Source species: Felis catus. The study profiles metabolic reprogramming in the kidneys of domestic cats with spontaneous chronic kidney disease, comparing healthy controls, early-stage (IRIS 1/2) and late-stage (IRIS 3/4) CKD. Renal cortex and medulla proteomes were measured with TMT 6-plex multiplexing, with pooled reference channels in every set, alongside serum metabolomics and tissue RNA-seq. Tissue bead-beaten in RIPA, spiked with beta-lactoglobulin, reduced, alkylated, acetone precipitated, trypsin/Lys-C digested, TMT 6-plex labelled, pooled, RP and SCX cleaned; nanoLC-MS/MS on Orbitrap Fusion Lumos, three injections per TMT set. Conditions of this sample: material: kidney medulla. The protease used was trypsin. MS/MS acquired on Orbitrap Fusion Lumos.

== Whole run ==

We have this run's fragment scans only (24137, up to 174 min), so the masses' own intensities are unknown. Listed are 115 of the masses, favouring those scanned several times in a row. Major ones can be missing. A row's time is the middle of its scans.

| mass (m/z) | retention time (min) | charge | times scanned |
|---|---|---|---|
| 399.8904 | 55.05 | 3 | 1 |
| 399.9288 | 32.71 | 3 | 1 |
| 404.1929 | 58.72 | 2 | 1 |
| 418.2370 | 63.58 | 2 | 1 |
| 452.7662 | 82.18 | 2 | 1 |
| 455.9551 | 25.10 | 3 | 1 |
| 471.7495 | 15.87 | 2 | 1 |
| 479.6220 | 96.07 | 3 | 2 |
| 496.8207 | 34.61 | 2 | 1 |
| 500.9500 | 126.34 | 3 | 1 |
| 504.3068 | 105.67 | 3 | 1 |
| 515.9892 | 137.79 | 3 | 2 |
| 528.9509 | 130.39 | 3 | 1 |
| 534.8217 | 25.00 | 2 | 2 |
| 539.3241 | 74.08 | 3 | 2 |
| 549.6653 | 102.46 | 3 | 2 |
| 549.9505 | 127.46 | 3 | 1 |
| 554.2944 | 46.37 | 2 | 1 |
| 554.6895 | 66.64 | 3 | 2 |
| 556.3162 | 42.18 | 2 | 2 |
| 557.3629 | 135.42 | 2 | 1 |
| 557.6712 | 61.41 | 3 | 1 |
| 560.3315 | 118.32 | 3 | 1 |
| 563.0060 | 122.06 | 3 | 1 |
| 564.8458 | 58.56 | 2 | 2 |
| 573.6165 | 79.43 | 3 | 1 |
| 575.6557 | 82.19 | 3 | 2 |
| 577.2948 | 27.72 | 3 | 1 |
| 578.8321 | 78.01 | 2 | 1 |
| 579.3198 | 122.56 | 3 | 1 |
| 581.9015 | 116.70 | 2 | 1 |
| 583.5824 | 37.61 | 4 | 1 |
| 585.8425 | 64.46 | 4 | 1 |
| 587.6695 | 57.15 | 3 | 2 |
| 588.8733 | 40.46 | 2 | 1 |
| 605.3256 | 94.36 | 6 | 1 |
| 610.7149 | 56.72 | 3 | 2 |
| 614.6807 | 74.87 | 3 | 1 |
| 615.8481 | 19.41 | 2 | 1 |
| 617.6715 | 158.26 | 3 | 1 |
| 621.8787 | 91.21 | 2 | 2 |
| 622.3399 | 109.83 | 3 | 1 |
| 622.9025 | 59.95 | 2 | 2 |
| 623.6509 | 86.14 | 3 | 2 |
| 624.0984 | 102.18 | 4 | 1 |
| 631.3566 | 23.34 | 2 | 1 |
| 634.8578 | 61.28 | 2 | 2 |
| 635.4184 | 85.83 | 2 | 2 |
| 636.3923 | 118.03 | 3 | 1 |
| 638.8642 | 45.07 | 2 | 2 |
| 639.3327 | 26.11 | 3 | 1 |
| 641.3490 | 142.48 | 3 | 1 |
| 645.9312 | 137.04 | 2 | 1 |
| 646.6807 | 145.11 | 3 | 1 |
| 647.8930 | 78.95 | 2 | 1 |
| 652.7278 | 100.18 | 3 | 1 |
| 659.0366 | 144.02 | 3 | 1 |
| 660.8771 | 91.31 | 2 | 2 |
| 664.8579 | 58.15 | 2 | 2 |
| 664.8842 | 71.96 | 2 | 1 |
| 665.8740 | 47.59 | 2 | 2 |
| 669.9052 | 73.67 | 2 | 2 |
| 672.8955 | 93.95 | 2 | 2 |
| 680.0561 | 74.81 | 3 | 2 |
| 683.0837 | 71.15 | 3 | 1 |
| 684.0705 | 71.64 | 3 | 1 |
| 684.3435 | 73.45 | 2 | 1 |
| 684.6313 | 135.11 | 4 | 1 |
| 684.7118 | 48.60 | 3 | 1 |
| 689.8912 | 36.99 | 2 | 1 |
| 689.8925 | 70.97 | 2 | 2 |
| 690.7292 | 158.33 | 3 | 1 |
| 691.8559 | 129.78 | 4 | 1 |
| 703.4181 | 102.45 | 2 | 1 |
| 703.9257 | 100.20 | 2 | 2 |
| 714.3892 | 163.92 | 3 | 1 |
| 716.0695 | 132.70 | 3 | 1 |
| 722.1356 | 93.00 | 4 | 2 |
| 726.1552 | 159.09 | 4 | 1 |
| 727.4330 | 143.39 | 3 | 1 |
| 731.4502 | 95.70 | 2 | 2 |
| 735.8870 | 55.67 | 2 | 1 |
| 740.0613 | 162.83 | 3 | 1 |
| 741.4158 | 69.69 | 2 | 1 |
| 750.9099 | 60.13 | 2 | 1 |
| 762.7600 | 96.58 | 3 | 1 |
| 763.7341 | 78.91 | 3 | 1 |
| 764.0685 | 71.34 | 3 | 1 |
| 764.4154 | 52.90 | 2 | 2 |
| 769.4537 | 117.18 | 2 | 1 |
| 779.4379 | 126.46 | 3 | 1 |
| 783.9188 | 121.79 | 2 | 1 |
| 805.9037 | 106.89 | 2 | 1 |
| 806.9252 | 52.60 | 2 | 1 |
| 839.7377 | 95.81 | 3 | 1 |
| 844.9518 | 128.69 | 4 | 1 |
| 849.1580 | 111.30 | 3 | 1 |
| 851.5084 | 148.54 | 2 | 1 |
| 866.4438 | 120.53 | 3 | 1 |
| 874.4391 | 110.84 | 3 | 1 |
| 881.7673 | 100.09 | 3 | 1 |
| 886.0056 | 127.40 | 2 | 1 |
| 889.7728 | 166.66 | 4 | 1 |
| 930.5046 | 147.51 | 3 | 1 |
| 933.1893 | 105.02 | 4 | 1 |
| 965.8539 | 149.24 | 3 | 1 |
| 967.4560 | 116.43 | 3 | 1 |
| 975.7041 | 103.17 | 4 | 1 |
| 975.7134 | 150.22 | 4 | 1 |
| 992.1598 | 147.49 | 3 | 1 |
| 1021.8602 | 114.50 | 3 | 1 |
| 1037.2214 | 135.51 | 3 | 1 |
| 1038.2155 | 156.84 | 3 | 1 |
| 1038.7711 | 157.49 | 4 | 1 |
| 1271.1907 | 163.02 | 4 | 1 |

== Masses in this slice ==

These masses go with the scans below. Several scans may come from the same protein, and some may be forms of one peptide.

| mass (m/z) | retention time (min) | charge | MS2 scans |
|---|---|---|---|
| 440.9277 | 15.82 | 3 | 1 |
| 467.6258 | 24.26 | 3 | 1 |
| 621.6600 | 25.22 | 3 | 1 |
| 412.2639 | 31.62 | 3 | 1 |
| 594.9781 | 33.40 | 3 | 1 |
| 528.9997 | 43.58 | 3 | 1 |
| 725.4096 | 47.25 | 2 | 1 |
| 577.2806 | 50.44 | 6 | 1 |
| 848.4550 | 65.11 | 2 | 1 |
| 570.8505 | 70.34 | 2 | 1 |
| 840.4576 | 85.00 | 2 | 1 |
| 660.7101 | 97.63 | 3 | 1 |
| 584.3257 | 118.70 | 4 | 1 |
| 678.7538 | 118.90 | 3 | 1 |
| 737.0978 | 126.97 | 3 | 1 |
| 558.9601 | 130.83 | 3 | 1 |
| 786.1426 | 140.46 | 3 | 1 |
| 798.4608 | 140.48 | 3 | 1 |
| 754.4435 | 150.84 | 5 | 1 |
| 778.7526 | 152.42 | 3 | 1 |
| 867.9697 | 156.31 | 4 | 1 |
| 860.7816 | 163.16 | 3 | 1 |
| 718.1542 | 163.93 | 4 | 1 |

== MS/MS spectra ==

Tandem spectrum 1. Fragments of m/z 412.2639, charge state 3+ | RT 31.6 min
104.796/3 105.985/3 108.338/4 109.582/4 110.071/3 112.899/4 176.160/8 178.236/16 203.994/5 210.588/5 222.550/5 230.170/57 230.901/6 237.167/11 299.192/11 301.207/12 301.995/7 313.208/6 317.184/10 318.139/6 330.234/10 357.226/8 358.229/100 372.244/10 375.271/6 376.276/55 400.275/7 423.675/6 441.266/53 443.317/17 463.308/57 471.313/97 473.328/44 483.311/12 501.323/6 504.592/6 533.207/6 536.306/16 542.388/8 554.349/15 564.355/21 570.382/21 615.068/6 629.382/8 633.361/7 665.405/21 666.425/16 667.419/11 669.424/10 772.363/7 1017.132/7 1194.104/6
Peak annotations:
- b(1), 358.229
- b(2), 471.313
- y(2), 463.308
- tag ion, 230.170
- y(1), 376.276
- b(3), 570.382
- y(4), 665.405
- y(3), 564.355
- a(2), 443.317
- a(1), 330.234
- a(3), 542.388
Candidates, best first:
1. (+229.16)-QLVTTSK(+229.16), probability 0.99

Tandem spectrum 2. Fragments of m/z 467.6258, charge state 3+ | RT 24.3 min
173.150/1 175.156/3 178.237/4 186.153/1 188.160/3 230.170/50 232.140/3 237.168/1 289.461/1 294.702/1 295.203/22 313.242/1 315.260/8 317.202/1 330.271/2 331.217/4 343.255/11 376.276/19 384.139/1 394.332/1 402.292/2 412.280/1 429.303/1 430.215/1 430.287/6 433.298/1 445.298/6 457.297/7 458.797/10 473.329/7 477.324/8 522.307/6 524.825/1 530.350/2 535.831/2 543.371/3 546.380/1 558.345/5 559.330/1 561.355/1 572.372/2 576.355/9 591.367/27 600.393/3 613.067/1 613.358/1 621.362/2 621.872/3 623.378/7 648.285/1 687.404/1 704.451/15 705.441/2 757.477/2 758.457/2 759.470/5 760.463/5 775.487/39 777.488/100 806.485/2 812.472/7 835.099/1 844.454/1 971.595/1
Peak annotations:
- tag ion, 230.170
- y(3)++, 295.203
- y(1), 376.276
- b(6), 812.472
- b(2), 430.287
- b(1), 331.217
- b(4), 600.393
- b(3), 543.371
- y(3)-NH3, 572.372
- a(2), 402.292
- y(8)++, 535.831
- y(4)-NH3, 687.404
- b(2)-H2O, 412.280
Candidates, best first:
1. (+229.16)-TVIGPDGRK(+229.16), probability 0.99

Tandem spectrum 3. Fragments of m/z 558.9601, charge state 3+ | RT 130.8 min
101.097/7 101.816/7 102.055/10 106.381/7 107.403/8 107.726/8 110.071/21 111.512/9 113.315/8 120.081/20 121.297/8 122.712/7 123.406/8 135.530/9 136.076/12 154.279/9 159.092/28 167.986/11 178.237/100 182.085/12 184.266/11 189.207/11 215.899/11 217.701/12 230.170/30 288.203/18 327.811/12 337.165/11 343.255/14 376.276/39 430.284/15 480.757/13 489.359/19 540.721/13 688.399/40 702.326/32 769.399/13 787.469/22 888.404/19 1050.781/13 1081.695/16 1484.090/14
Peak annotations:
- y(6), 688.399
- b(6), 702.326
- tag ion, 230.170
- immonium W, 159.092
- y(7), 787.469
- b(7), 888.404
- y(2), 288.203
- immonium E, 102.055
Candidates, best first:
1. (+229.16)-AGDGDGWVSLAELR, probability 0.90

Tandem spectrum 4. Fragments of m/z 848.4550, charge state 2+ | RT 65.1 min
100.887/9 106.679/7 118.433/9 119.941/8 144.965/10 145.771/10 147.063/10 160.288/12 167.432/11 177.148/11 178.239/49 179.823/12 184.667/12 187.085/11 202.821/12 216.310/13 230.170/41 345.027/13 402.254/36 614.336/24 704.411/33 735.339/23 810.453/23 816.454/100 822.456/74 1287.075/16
Peak annotations:
- parent-CH4SO++, 816.454
- y(5), 822.456
- tag ion, 230.170
- b(2), 402.254
- b(4), 614.336
- b(6)-CH4SO, 810.453
Candidates, best first:
1. (+229.16)-TAPDM(+15.99)IPGEYK(+229.16), probability 0.90

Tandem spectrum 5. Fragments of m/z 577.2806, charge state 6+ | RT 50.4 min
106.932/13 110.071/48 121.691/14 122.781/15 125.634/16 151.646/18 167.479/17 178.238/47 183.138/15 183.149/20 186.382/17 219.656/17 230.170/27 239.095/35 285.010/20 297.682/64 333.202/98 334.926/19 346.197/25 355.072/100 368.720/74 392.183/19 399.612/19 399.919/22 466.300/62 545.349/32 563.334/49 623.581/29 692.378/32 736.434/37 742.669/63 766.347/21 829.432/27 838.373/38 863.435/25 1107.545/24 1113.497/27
Peak annotations:
- b(4)++, 333.202
- b(5)++, 368.720
- b(3)++, 297.682
- y(19)+++, 742.669
- b(2), 466.300
- y(5), 563.334
- immonium H, 110.071
- y(22)+++, 838.373
- b(5), 736.434
- y(6), 692.378
- y(7), 829.432
- tag ion, 230.170
- y(19)++, 1113.497
- y(20)+++, 766.347
Candidates, best first:
1. (+229.16)-VHQAAPLSEAPHDDAHGNFQYDHEAFLGR, probability 0.90

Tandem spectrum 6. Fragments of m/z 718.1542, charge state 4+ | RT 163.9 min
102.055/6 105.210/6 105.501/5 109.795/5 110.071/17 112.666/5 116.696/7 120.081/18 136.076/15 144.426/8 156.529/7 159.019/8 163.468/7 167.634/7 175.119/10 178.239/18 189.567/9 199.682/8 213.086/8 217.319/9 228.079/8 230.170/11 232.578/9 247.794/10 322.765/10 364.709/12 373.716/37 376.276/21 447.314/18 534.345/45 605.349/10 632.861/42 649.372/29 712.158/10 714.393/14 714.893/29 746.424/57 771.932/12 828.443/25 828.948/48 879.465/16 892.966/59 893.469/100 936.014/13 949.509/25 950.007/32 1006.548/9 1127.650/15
Peak annotations:
- b(14)++ isotope, 893.469
- b(14)++, 892.966
- y(5), 746.424
- b(13)++ isotope, 828.948
- y(3), 534.345
- b(10)++, 632.861
- y(5)++, 373.716
- b(15)++ isotope, 950.007
- y(4), 649.372
- b(15)++, 949.509
- b(13)++, 828.443
- y(1), 376.276
- y(2), 447.314
- immonium H, 110.071
- b(9), 1127.650
- immonium Y, 136.076
- b(11)++, 714.393
- y(5)-H2O++, 364.709
- tag ion, 230.170
- internal PD, 213.086
- immonium E, 102.055
Candidates, best first:
1. (+229.16)-DILATN(+0.98)GVIHYIDELLIPDSAK(+229.16), probability 0.90

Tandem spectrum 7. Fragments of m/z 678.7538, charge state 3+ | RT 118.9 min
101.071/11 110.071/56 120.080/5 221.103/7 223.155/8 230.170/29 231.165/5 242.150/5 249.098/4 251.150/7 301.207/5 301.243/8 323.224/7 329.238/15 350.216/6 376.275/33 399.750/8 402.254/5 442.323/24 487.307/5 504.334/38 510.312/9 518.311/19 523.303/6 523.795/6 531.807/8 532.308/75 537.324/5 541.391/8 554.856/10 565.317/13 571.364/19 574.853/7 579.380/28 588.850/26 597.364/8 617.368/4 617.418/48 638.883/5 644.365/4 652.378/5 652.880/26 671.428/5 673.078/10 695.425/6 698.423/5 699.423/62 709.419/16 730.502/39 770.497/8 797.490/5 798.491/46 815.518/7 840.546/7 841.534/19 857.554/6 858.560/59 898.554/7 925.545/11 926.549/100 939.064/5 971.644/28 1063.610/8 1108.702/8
Peak annotations:
- b(6), 926.549
- b(7)++, 532.308
- b(4), 699.423
- y(5), 858.560
- immonium H, 110.071
- y(3), 617.418
- b(5), 798.491
- y(4), 730.502
- y(2), 504.334
- y(1), 376.275
- tag ion, 230.170
- y(6), 971.644
- b(9)++, 652.880
- b(8)++, 588.850
- b(2), 442.323
- y(5)-NH3, 841.534
- b(3), 571.364
- b(10)++, 709.419
- b(1), 329.238
- immonium Q, 101.071
- y(7)++, 554.856
- parent-NH3+++, 673.078
- internal HI-CO, 223.155
- a(1), 301.243
- y(7), 1108.702
- b(7), 1063.610
- a(5), 770.497
- a(6), 898.554
- internal HI, 251.150
- b(7)-NH3++, 523.795
- b(7)-H2O++, 523.303
- internal IQ, 242.150
- y(2)-NH3, 487.307
- a(4), 671.428
- b(9)-NH3++, 644.365
Candidates, best first:
1. (+229.16)-VLEQVQHIQLLQK(+229.16), probability 0.99

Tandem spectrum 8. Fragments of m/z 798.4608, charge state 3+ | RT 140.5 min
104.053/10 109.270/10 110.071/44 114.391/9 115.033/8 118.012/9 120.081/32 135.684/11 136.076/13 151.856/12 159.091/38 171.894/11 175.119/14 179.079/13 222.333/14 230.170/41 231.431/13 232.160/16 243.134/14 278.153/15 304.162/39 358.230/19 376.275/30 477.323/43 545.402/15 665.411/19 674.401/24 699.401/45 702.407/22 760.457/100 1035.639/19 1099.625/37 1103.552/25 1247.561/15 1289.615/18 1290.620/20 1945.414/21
Peak annotations: none
Candidates, best first: no reliable match

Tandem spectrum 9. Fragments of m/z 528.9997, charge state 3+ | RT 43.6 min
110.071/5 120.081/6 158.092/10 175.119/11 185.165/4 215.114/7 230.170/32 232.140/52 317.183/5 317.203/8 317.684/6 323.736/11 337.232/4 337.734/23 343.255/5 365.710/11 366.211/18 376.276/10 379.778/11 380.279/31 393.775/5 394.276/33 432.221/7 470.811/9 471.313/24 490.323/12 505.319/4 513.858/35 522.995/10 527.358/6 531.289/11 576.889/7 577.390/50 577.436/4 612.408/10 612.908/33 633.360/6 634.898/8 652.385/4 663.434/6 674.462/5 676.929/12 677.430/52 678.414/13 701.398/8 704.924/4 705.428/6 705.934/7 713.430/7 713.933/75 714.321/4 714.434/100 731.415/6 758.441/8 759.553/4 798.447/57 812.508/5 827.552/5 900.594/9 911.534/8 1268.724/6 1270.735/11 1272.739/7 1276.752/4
Peak annotations:
- y(8), 798.447
- y(2), 232.140
- b(9)++, 677.430
- b(7)++, 577.390
- b(8)++, 612.908
- b(3)++, 394.276
- tag ion, 230.170
- b(5)++, 471.313
- b(2)++, 337.734
- y(1), 175.119
- y(5), 531.289
- y(1)-NH3, 158.092
- parent-H2O+++, 522.995
- y(7), 701.398
- b(1), 317.203
- y(10)++, 634.898
- y(9), 911.534
- y(2)-NH3, 215.114
- y(4), 432.221
- b(10)++, 705.934
- b(2), 674.462
- a(3), 759.553
Candidates, best first:
1. (+229.16)-SK(+229.16)LPGIVAEGR, probability 0.99

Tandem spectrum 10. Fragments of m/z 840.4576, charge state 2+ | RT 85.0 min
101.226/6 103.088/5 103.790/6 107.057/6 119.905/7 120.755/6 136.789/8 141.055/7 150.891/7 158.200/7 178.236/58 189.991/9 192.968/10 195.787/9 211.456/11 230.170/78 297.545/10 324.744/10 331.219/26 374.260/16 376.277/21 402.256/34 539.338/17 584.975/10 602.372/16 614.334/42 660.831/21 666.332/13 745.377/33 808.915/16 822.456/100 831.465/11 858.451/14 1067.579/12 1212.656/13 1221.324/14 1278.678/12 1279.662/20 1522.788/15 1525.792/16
Against scan 4, the neutral mass is about 15.99 Da lighter. The peaks in common include that scan's b(2), b(4) and y(5).
Peak annotations:
- y(5), 822.456
- tag ion, 230.170
- b(4), 614.334
- b(2), 402.256
- b(5), 745.377
- b(1), 331.219
- y(1), 376.277
- y(2), 539.338
- a(2), 374.260
Candidates, best first:
1. (+229.16)-TAPDMIPGEYK(+229.16), probability 0.99

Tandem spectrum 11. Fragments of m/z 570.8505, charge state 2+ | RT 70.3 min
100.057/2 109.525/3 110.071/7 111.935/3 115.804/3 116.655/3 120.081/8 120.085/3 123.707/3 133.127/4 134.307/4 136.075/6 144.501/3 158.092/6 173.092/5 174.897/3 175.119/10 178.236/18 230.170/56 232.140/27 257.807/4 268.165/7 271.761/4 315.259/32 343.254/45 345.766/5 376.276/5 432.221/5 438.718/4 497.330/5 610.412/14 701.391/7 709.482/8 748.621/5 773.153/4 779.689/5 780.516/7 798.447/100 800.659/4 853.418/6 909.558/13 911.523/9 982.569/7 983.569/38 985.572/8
Relative to scan 9, this peptide measures about 444.29 Da lighter. Recurring here: scan 9's y(1), y(2), y(4), y(7) and y(8).
Peak annotations:
- y(8), 798.447
- tag ion, 230.170
- b(1), 343.254
- a(1), 315.259
- y(2), 232.140
- b(4), 610.412
- b(7), 909.558
- y(1), 175.119
- b(5), 709.482
- internal PGI, 268.165
- y(7), 701.391
- b(6), 780.516
- y(1)-NH3, 158.092
- b(3), 497.330
- y(4), 432.221
Candidates, best first:
1. (+229.16)-LPGIVAEGR, probability 0.99

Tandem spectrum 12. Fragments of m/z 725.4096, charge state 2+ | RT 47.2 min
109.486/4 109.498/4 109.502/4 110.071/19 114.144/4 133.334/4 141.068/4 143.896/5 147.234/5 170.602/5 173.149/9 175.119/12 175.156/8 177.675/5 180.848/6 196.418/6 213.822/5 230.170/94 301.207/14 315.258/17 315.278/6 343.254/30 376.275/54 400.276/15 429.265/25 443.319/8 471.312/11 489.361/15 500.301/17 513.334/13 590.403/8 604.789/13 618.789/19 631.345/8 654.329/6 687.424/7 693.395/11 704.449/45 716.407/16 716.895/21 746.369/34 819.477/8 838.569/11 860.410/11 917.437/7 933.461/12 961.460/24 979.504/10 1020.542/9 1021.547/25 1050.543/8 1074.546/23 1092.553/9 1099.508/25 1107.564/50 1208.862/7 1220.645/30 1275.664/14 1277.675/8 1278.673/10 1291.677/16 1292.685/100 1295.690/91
Peak annotations:
- tag ion, 230.170
- y(1), 376.275
- y(8), 1107.564
- y(4), 704.449
- b(5), 746.369
- b(1), 343.254
- b(7), 961.460
- b(8), 1074.546
- parent-NH3++, 716.895
- a(1), 315.258
- parent-H2O++, 716.407
- b(2), 400.276
- y(2), 489.361
- a(7), 933.461
- b(6), 860.410
- b(3), 471.312
- y(6), 979.504
- y(5), 819.477
- a(3), 443.319
- y(7), 1050.543
- y(3), 590.403
- b(4), 631.345
- y(4)-NH3, 687.424
Candidates, best first:
1. (+229.16)-LGAC(+57.02)DNTLK(+229.16), probability 0.99

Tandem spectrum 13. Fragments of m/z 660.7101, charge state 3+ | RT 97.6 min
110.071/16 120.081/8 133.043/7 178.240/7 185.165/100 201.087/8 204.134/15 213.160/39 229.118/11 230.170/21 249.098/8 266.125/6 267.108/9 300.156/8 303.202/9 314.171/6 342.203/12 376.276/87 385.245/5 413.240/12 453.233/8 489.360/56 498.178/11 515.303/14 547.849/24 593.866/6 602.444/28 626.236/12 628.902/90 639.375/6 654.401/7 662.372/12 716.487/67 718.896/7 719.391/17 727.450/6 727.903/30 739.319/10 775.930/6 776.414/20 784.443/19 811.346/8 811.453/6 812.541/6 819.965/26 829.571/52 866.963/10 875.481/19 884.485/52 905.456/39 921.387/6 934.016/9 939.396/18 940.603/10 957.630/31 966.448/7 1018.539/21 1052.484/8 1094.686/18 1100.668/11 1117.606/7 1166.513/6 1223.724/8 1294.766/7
Peak annotations:
- a(2), 185.165
- y(1), 376.276
- y(4), 716.487
- y(2), 489.360
- y(5), 829.571
- y(13)++, 884.485
- b(2), 213.160
- y(6), 957.630
- y(10)++, 727.903
- y(3), 602.444
- y(12)++, 819.965
- y(7)++, 547.849
- tag ion, 230.170
- y(11)++, 784.443
- y(13)-H2O++, 875.481
- y(7), 1094.686
- y(10)-NH3++, 719.391
- immonium H, 110.071
- b(3), 342.203
- b(4), 413.240
- internal VE, 229.118
- internal C(+57.02)AEH, 498.178
- y(6)-NH3, 940.603
- internal EH, 267.108
- y(14)++, 934.016
- internal VEA, 300.156
- internal EA, 201.087
- internal EH-H2O, 249.098
- y(8), 1223.724
- y(9), 1294.766
- immonium C(cam), 133.043
- y(10)-H2O++, 718.896
- y(11)-NH3++, 775.930
- y(12)-NH3++, 811.453
- y(9)-NH3++, 639.375
- internal EAL, 314.171
- y(5)-NH3, 812.541
- internal HQ, 266.125
- a(4), 385.245
Candidates, best first:
1. LVEALC(+57.02)AEHQINLIK(+229.16), probability 0.99

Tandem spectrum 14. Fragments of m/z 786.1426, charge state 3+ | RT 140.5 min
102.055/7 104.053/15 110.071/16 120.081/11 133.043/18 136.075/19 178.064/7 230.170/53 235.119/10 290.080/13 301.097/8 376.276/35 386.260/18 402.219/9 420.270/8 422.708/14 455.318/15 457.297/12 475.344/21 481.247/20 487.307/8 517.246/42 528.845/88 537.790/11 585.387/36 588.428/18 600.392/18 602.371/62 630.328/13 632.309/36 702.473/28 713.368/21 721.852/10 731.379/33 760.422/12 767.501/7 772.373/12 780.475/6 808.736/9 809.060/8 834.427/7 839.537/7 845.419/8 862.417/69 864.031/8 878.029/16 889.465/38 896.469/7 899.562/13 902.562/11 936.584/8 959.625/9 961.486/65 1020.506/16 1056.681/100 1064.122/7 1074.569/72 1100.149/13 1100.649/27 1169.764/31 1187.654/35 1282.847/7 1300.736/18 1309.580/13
Peak annotations:
- y(5), 1056.681
- y(5)++, 528.845
- b(8), 1074.569
- b(6), 862.417
- b(7), 961.486
- y(3), 602.371
- tag ion, 230.170
- b(3), 517.246
- y(6)++, 585.387
- y(1), 376.276
- b(9), 1187.654
- b(5), 731.379
- y(6), 1169.764
- b(5)-H2O, 713.368
- b(10), 1300.736
- b(12)++, 878.029
- internal PK(+229.16), 455.318
- immonium M, 104.053
- b(4), 630.328
- y(4), 959.625
- b(2), 402.219
- y(2)-H2O, 487.307
- a(6), 834.427
- y(7), 1282.847
- immonium E, 102.055
Candidates, best first:
1. (+229.16)-GDDITMVLILPK(+229.16)PEK(+229.16), probability 0.99

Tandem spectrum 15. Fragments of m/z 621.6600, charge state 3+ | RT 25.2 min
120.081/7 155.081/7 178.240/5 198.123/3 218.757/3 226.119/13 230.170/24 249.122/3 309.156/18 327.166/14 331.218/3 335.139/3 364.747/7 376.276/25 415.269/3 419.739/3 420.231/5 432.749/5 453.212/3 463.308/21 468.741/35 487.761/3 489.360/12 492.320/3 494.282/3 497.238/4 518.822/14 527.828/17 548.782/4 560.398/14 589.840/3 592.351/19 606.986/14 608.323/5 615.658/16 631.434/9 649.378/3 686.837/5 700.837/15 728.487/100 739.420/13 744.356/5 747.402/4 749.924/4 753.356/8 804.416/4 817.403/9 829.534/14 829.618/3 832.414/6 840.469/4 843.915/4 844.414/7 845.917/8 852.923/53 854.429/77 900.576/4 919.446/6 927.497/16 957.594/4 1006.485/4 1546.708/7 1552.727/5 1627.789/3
Peak annotations:
- b(6)++, 468.741
- y(1), 376.276
- tag ion, 230.170
- y(2), 463.308
- y(3), 592.351
- y(6), 927.497
- parent-H2O+++, 615.658
- b(10)++, 700.837
- y(4), 739.420
- immonium F, 120.081
- b(6)-NH3, 919.446
- b(11)++, 744.356
- b(3), 608.323
- b(7)-NH3, 1006.485
- b(4)-NH3, 747.402
- y(5), 840.469
- b(5)-NH3, 804.416
- b(2), 494.282
- b(1), 331.218
Candidates, best first:
1. (+229.16)-TYNRGDSTFESK(+229.16), probability 0.99

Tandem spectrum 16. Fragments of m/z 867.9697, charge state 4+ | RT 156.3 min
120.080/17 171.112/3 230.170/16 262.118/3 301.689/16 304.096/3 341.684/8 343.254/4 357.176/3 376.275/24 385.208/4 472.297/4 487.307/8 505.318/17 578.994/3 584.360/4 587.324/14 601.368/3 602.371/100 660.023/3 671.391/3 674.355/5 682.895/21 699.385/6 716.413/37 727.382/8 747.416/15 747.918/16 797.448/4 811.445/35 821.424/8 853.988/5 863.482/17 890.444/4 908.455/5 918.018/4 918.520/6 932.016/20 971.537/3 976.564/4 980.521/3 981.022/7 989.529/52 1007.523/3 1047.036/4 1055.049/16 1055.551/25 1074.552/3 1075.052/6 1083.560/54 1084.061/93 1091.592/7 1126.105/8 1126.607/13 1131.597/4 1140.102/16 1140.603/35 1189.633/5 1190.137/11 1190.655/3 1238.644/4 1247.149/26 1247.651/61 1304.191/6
Peak annotations:
- y(3), 602.371
- b(15)++ isotope, 1084.061
- b(18)++ isotope, 1247.651
- b(15)++, 1083.560
- b(13)++, 989.529
- y(4), 716.413
- b(10)++, 811.445
- b(16)++ isotope, 1140.603
- b(18)++, 1247.149
- b(14)++ isotope, 1055.551
- y(1), 376.275
- b(8)++, 682.895
- b(12)++, 932.016
- y(5), 863.482
- y(2), 505.318
- immonium F, 120.080
- b(14)++, 1055.049
- y(3)++, 301.689
- b(9)++ isotope, 747.918
- b(16)++, 1140.102
- tag ion, 230.170
- b(9)++, 747.416
- b(3), 587.324
- b(17)++ isotope, 1190.137
- b(5), 821.424
- y(2)-H2O, 487.307
- b(13)-NH3++, 981.022
- y(7), 1091.592
- b(15)-NH3++, 1075.052
- y(4)-NH3, 699.385
- b(6), 908.455
- b(4), 674.355
- b(17)++, 1189.633
- b(18)-NH3++, 1238.644
- b(2), 472.297
- b(16)-NH3++, 1131.597
- y(3)-H2O, 584.360
- y(6), 976.564
- b(1), 343.254
- b(6)-H2O, 890.444
- internal GLVD, 385.208
- internal FN, 262.118
- y(8), 1190.655
- b(7), 1007.523
- internal GL, 171.112
- internal DMG, 304.096
- b(13)-H2O++, 980.521
- internal LQD, 357.176
Candidates, best first:
1. (+229.16)-IEDSFSVK(+229.16)EQLQDMGLVDLFNPEK(+229.16), probability 0.99

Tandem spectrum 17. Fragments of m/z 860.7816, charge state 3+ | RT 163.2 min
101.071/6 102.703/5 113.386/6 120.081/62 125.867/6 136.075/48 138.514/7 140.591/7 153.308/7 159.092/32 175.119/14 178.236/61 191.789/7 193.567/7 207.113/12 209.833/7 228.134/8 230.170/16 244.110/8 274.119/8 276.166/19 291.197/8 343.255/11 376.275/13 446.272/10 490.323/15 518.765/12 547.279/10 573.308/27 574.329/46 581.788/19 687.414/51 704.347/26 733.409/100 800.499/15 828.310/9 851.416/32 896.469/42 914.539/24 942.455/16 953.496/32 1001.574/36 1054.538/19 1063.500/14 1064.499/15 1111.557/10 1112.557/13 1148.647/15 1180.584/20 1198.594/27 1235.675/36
Peak annotations:
- b(4), 733.409
- immonium F, 120.081
- y(6), 687.414
- immonium Y, 136.075
- y(5), 574.329
- b(5), 896.469
- y(11), 1235.675
- y(9), 1001.574
- b(6), 953.496
- b(9), 1198.594
- y(8), 914.539
- b(9)-H2O, 1180.584
- b(7), 1054.538
- y(2), 276.166
- tag ion, 230.170
- y(7), 800.499
- y(10), 1148.647
- b(2), 490.323
- y(1), 175.119
- b(8) isotope, 1112.557
- b(1), 343.255
- y(4), 446.272
- b(8), 1111.557
- internal NL, 228.134
- immonium Q, 101.071
Candidates, best first:
1. (+229.16)-LFQDYGTGSFSFSNLIQAVTR, probability 0.99

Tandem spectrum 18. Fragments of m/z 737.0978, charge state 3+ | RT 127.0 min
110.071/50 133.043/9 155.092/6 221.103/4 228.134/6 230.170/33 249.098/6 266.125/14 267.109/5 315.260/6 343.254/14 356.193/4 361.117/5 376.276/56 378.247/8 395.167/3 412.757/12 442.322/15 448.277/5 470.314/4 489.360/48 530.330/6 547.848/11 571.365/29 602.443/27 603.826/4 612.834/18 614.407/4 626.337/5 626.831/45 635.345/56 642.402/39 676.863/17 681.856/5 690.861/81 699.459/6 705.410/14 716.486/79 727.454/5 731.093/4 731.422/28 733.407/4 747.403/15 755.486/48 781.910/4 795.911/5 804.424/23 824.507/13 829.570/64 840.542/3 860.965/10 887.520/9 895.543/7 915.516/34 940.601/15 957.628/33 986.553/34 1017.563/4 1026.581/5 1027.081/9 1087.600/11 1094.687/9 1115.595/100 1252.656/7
Relative to scan 13, the neutral mass is about 229.16 Da heavier. The peaks in common include scan 13's y(1), y(2), y(3), y(4), y(5), y(6), y(7) and y(7)++. Shifted by that mass: that scan's b(2) to 442.322, b(3) to 571.365, b(4) to 642.402.
Peak annotations:
- b(8), 1115.595
- b(10)++, 690.861
- y(4), 716.486
- y(5), 829.570
- y(1), 376.276
- immonium H, 110.071
- y(2), 489.360
- b(5), 755.486
- b(9)++, 626.831
- b(4), 642.402
- b(7), 986.553
- b(6), 915.516
- y(6), 957.628
- tag ion, 230.170
- b(3), 571.365
- parent-NH3+++, 731.422
- y(3), 602.443
- b(12)++, 804.424
- b(11)++, 747.403
- b(2), 442.322
- y(6)-NH3, 940.601
- internal HQ, 266.125
- b(1), 343.254
- a(8), 1087.600
- y(7)++, 547.848
- b(13)++, 860.965
- y(7), 1094.687
- immonium C(cam), 133.043
- a(6), 887.520
- b(9), 1252.656
- y(4)-NH3, 699.459
- internal EH-H2O, 249.098
- internal IN, 228.134
- a(1), 315.260
- b(10)-H2O++, 681.856
- internal C(+57.02)AE, 361.117
- internal EH, 267.109
- b(12)-NH3++, 795.911
- a(4), 614.407
- internal QIN, 356.193
- parent-H2O+++, 731.093
- internal EHQ, 395.167
Candidates, best first:
1. (+229.16)-LVEALC(+57.02)AEHQINLIK(+229.16), probability 0.99

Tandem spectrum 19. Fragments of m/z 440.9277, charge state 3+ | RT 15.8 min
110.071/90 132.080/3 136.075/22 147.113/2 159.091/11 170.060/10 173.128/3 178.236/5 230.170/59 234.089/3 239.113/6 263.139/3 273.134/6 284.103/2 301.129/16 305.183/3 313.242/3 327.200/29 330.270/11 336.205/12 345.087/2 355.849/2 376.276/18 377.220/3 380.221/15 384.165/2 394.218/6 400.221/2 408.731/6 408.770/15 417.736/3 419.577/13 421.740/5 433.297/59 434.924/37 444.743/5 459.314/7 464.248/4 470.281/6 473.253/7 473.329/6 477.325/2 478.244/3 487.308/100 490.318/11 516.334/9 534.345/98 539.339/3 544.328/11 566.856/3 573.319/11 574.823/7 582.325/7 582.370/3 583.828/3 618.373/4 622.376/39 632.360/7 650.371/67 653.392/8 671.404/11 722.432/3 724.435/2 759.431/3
Peak annotations:
- b(2), 487.308
- y(3), 534.345
- immonium H, 110.071
- b(3), 650.371
- tag ion, 230.170
- y(2), 433.297
- a(3), 622.376
- parent-H2O+++, 434.924
- y(4)-H2O++, 327.200
- immonium Y, 136.075
- y(1), 376.276
- internal YH, 301.129
- y(4)++, 336.205
- a(1), 330.270
- y(4), 671.404
- y(3)-H2O, 516.334
- y(4)-H2O, 653.392
- b(3)-H2O, 632.360
- b(6)++, 473.253
- a(2), 459.314
- b(4)++, 394.218
- internal YH-CO, 273.134
- b(2)-NH3, 470.281
- y(5)-H2O++, 408.731
- internal HT, 239.113
- b(5)++, 444.743
- b(6)-H2O++, 464.248
- y(5)++, 417.736
Candidates, best first:
1. K(+229.16)EYHTGK(+229.16), probability 0.80

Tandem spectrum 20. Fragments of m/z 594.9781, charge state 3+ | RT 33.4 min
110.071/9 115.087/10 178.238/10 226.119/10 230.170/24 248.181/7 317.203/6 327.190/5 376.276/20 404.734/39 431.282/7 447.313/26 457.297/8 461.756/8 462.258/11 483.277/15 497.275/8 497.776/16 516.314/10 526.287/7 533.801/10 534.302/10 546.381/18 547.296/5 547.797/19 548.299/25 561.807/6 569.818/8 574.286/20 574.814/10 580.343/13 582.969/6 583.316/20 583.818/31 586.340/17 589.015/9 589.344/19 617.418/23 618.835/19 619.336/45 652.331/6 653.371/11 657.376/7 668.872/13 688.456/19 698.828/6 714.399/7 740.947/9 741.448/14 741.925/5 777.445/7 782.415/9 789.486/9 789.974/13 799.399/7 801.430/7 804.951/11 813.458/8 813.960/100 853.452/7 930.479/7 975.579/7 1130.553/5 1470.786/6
Peak annotations:
- tag ion, 230.170
- b(4), 586.340
- y(5), 653.371
- y(4), 516.314
- immonium H, 110.071
- y(6), 782.415
- b(3), 457.297
- b(6), 714.399
- b(7), 801.430
- b(5), 657.376
- b(8), 930.479
- y(7), 853.452
- b(12)++, 698.828
- b(10), 1130.553
- y(5)++, 327.190
Candidates, best first:
1. (+229.16)-VAGEAGSEAEHEVLR, probability 0.90

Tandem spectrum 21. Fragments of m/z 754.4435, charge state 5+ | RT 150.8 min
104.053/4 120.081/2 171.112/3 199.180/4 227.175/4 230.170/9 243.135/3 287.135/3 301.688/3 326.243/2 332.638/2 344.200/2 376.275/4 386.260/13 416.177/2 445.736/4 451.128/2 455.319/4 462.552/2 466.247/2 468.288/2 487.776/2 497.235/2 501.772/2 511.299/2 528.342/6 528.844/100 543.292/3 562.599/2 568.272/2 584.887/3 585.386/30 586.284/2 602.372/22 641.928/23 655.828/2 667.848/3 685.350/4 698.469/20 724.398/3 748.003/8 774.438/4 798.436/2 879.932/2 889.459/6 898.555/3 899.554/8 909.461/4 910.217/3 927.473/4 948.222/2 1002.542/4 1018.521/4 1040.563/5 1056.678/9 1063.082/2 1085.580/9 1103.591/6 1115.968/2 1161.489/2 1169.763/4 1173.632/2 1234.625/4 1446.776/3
Compared with scan 14, this peptide measures about 1411.78 Da heavier. Recurring here: scan 14's y(1), y(3), y(5), y(5)++, y(6) and y(6)++.
Peak annotations:
- y(5)++, 528.844
- y(6)++, 585.386
- y(7)++, 641.928
- y(3), 602.372
- y(8)++, 698.469
- y(5), 1056.678
- tag ion, 230.170
- y(9)++, 748.003
- internal PFK(+229.16)GDD, 889.459
- b(10), 1040.563
- b(7), 685.350
- b(9), 927.473
- y(1), 376.275
- immonium M, 104.053
- internal LI, 227.175
- b(9)-H2O, 909.461
- internal LI-CO, 199.180
- y(6), 1169.763
- internal PK(+229.16), 455.319
- internal PFK(+229.16)GD, 774.438
- b(2), 171.112
- internal LE, 243.135
- y(3)++, 301.688
- y(18)+++, 910.217
- internal GTQ, 287.135
- b(6), 586.284
- b(8), 798.436
- internal EGTQ, 416.177
- b(6)-H2O, 568.272
- immonium F, 120.081
- internal VLI, 326.243
- internal MVL, 344.200
Candidates, best first:
1. VAEGTQVLELPFK(+229.16)GDDITMVLILPK(+229.16)PEK(+229.16), probability 0.90

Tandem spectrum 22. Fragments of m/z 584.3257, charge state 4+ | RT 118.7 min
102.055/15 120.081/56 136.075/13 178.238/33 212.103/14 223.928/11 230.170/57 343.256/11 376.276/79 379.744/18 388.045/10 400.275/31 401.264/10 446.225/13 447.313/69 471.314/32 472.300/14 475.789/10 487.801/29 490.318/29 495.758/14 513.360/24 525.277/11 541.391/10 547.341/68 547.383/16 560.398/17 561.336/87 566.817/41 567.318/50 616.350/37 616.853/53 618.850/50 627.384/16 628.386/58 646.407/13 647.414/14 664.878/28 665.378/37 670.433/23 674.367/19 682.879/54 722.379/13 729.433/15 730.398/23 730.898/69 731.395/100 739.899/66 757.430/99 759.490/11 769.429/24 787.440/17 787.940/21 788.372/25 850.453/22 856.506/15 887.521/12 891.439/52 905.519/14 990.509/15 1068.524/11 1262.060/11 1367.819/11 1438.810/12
Peak annotations:
- y(10)-H2O++ isotope, 731.395
- b(5), 757.430
- y(7)++, 561.336
- y(1), 376.276
- y(10)-H2O++, 730.898
- y(10)++, 739.899
- b(4), 628.386
- tag ion, 230.170
- immonium F, 120.081
- y(9)++, 682.879
- y(8)++, 618.850
- b(2), 400.275
- y(2), 490.318
- y(6)++, 487.801
- b(3), 513.360
- y(9)-NH3++, 674.367
- b(6), 856.506
- a(5), 729.433
- immonium E, 102.055
Candidates, best first:
1. (+229.16)-GLIDEVNQDFTNRINK(+229.16), probability 0.99

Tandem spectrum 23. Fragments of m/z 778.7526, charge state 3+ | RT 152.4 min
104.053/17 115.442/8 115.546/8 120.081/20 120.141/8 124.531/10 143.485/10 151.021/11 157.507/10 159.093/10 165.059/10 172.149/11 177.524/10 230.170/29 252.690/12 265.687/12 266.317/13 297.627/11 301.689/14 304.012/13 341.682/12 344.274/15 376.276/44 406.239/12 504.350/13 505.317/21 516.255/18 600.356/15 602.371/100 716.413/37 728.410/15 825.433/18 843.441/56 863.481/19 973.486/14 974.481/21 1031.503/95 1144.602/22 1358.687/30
Relative to scan 16, the neutral mass is about 1134.61 Da lighter. Recurring here: scan 16's y(1), y(2), y(3), y(3)++, y(4) and y(5).
Peak annotations:
- y(3), 602.371
- b(7), 1031.503
- b(5), 843.441
- y(1), 376.276
- y(4), 716.413
- b(10), 1358.687
- tag ion, 230.170
- y(2), 505.317
- b(6), 974.481
- immonium F, 120.081
- y(5), 863.481
- b(5)-H2O, 825.433
- immonium M, 104.053
- b(4), 728.410
- b(3), 600.356
- y(3)++, 301.689
Candidates, best first:
1. (+229.16)-EQLQDMGLVDLFNPEK(+229.16), probability 0.99

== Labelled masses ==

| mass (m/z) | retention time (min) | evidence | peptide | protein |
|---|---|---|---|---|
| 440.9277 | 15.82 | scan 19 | K(+229.16)EYHTGK(+229.16) (uncertain) | FGA, if the peptide is right |
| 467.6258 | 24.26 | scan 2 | (+229.16)-TVIGPDGRK(+229.16) | FGA |
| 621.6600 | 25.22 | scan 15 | (+229.16)-TYNRGDSTFESK(+229.16) | FGA |
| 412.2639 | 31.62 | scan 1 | (+229.16)-QLVTTSK(+229.16) | FGA |
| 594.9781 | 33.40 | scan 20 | (+229.16)-VAGEAGSEAEHEVLR | FGA |
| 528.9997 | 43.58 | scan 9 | (+229.16)-SK(+229.16)LPGIVAEGR | SERPINC1 |
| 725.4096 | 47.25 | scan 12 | (+229.16)-LGAC(+57.02)DNTLK(+229.16) | SERPINC1 |
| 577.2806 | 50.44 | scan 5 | (+229.16)-VHQAAPLSEAPHDDAHGNFQYDHEAFLGR | RCN3 |
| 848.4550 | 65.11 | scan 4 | (+229.16)-TAPDM(+15.99)IPGEYK(+229.16) | FGA |
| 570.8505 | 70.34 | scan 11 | (+229.16)-LPGIVAEGR | SERPINC1 |
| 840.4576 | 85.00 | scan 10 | (+229.16)-TAPDMIPGEYK(+229.16) | FGA |
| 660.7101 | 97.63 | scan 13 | LVEALC(+57.02)AEHQINLIK(+229.16) | RPS12 |
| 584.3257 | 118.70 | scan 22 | (+229.16)-GLIDEVNQDFTNRINK(+229.16) | FGA |
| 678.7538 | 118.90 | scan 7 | (+229.16)-VLEQVQHIQLLQK(+229.16) | FGA |
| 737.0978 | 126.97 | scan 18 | (+229.16)-LVEALC(+57.02)AEHQINLIK(+229.16) | RPS12 |
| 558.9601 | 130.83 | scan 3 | (+229.16)-AGDGDGWVSLAELR | RCN3 |
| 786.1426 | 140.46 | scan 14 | (+229.16)-GDDITMVLILPK(+229.16)PEK(+229.16) | SERPINC1 |
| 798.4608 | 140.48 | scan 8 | unlabelled | - |
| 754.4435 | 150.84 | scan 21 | VAEGTQVLELPFK(+229.16)GDDITMVLILPK(+229.16)PEK(+229.16) | SERPINC1 |
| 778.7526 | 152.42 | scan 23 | (+229.16)-EQLQDMGLVDLFNPEK(+229.16) | SERPINC1 |
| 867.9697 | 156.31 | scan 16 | (+229.16)-IEDSFSVK(+229.16)EQLQDMGLVDLFNPEK(+229.16) | SERPINC1 |
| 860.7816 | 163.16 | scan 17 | (+229.16)-LFQDYGTGSFSFSNLIQAVTR | ANPEP |
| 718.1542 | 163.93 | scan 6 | (+229.16)-DILATN(+0.98)GVIHYIDELLIPDSAK(+229.16) | TGFBI |

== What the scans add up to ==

- Scans 1, 2, 4, 7, 10, 15, 20 and 22: 7 peptides of Fibrinogen alpha chain (FGA, A0ABI7Z0H7). These scans cover residues 72-87, 145-157, 228-238, 512-520, 609-627 and 631-645 of its 901 residues. Scan 19 may belong here too.
- Scans 3 and 5: 2 peptides of EF-hand domain-containing protein (RCN3, A0ABI7ZP81). These scans cover residues 34-62 and 90-103 of its 328 residues.
- Scans 9, 11, 12, 14, 16, 21 and 23: 7 peptides of Serpin family C member 1 (SERPINC1, A0ABI7WBH0). These scans cover residues 124-132, 295-322 and 357-391 of its 449 residues.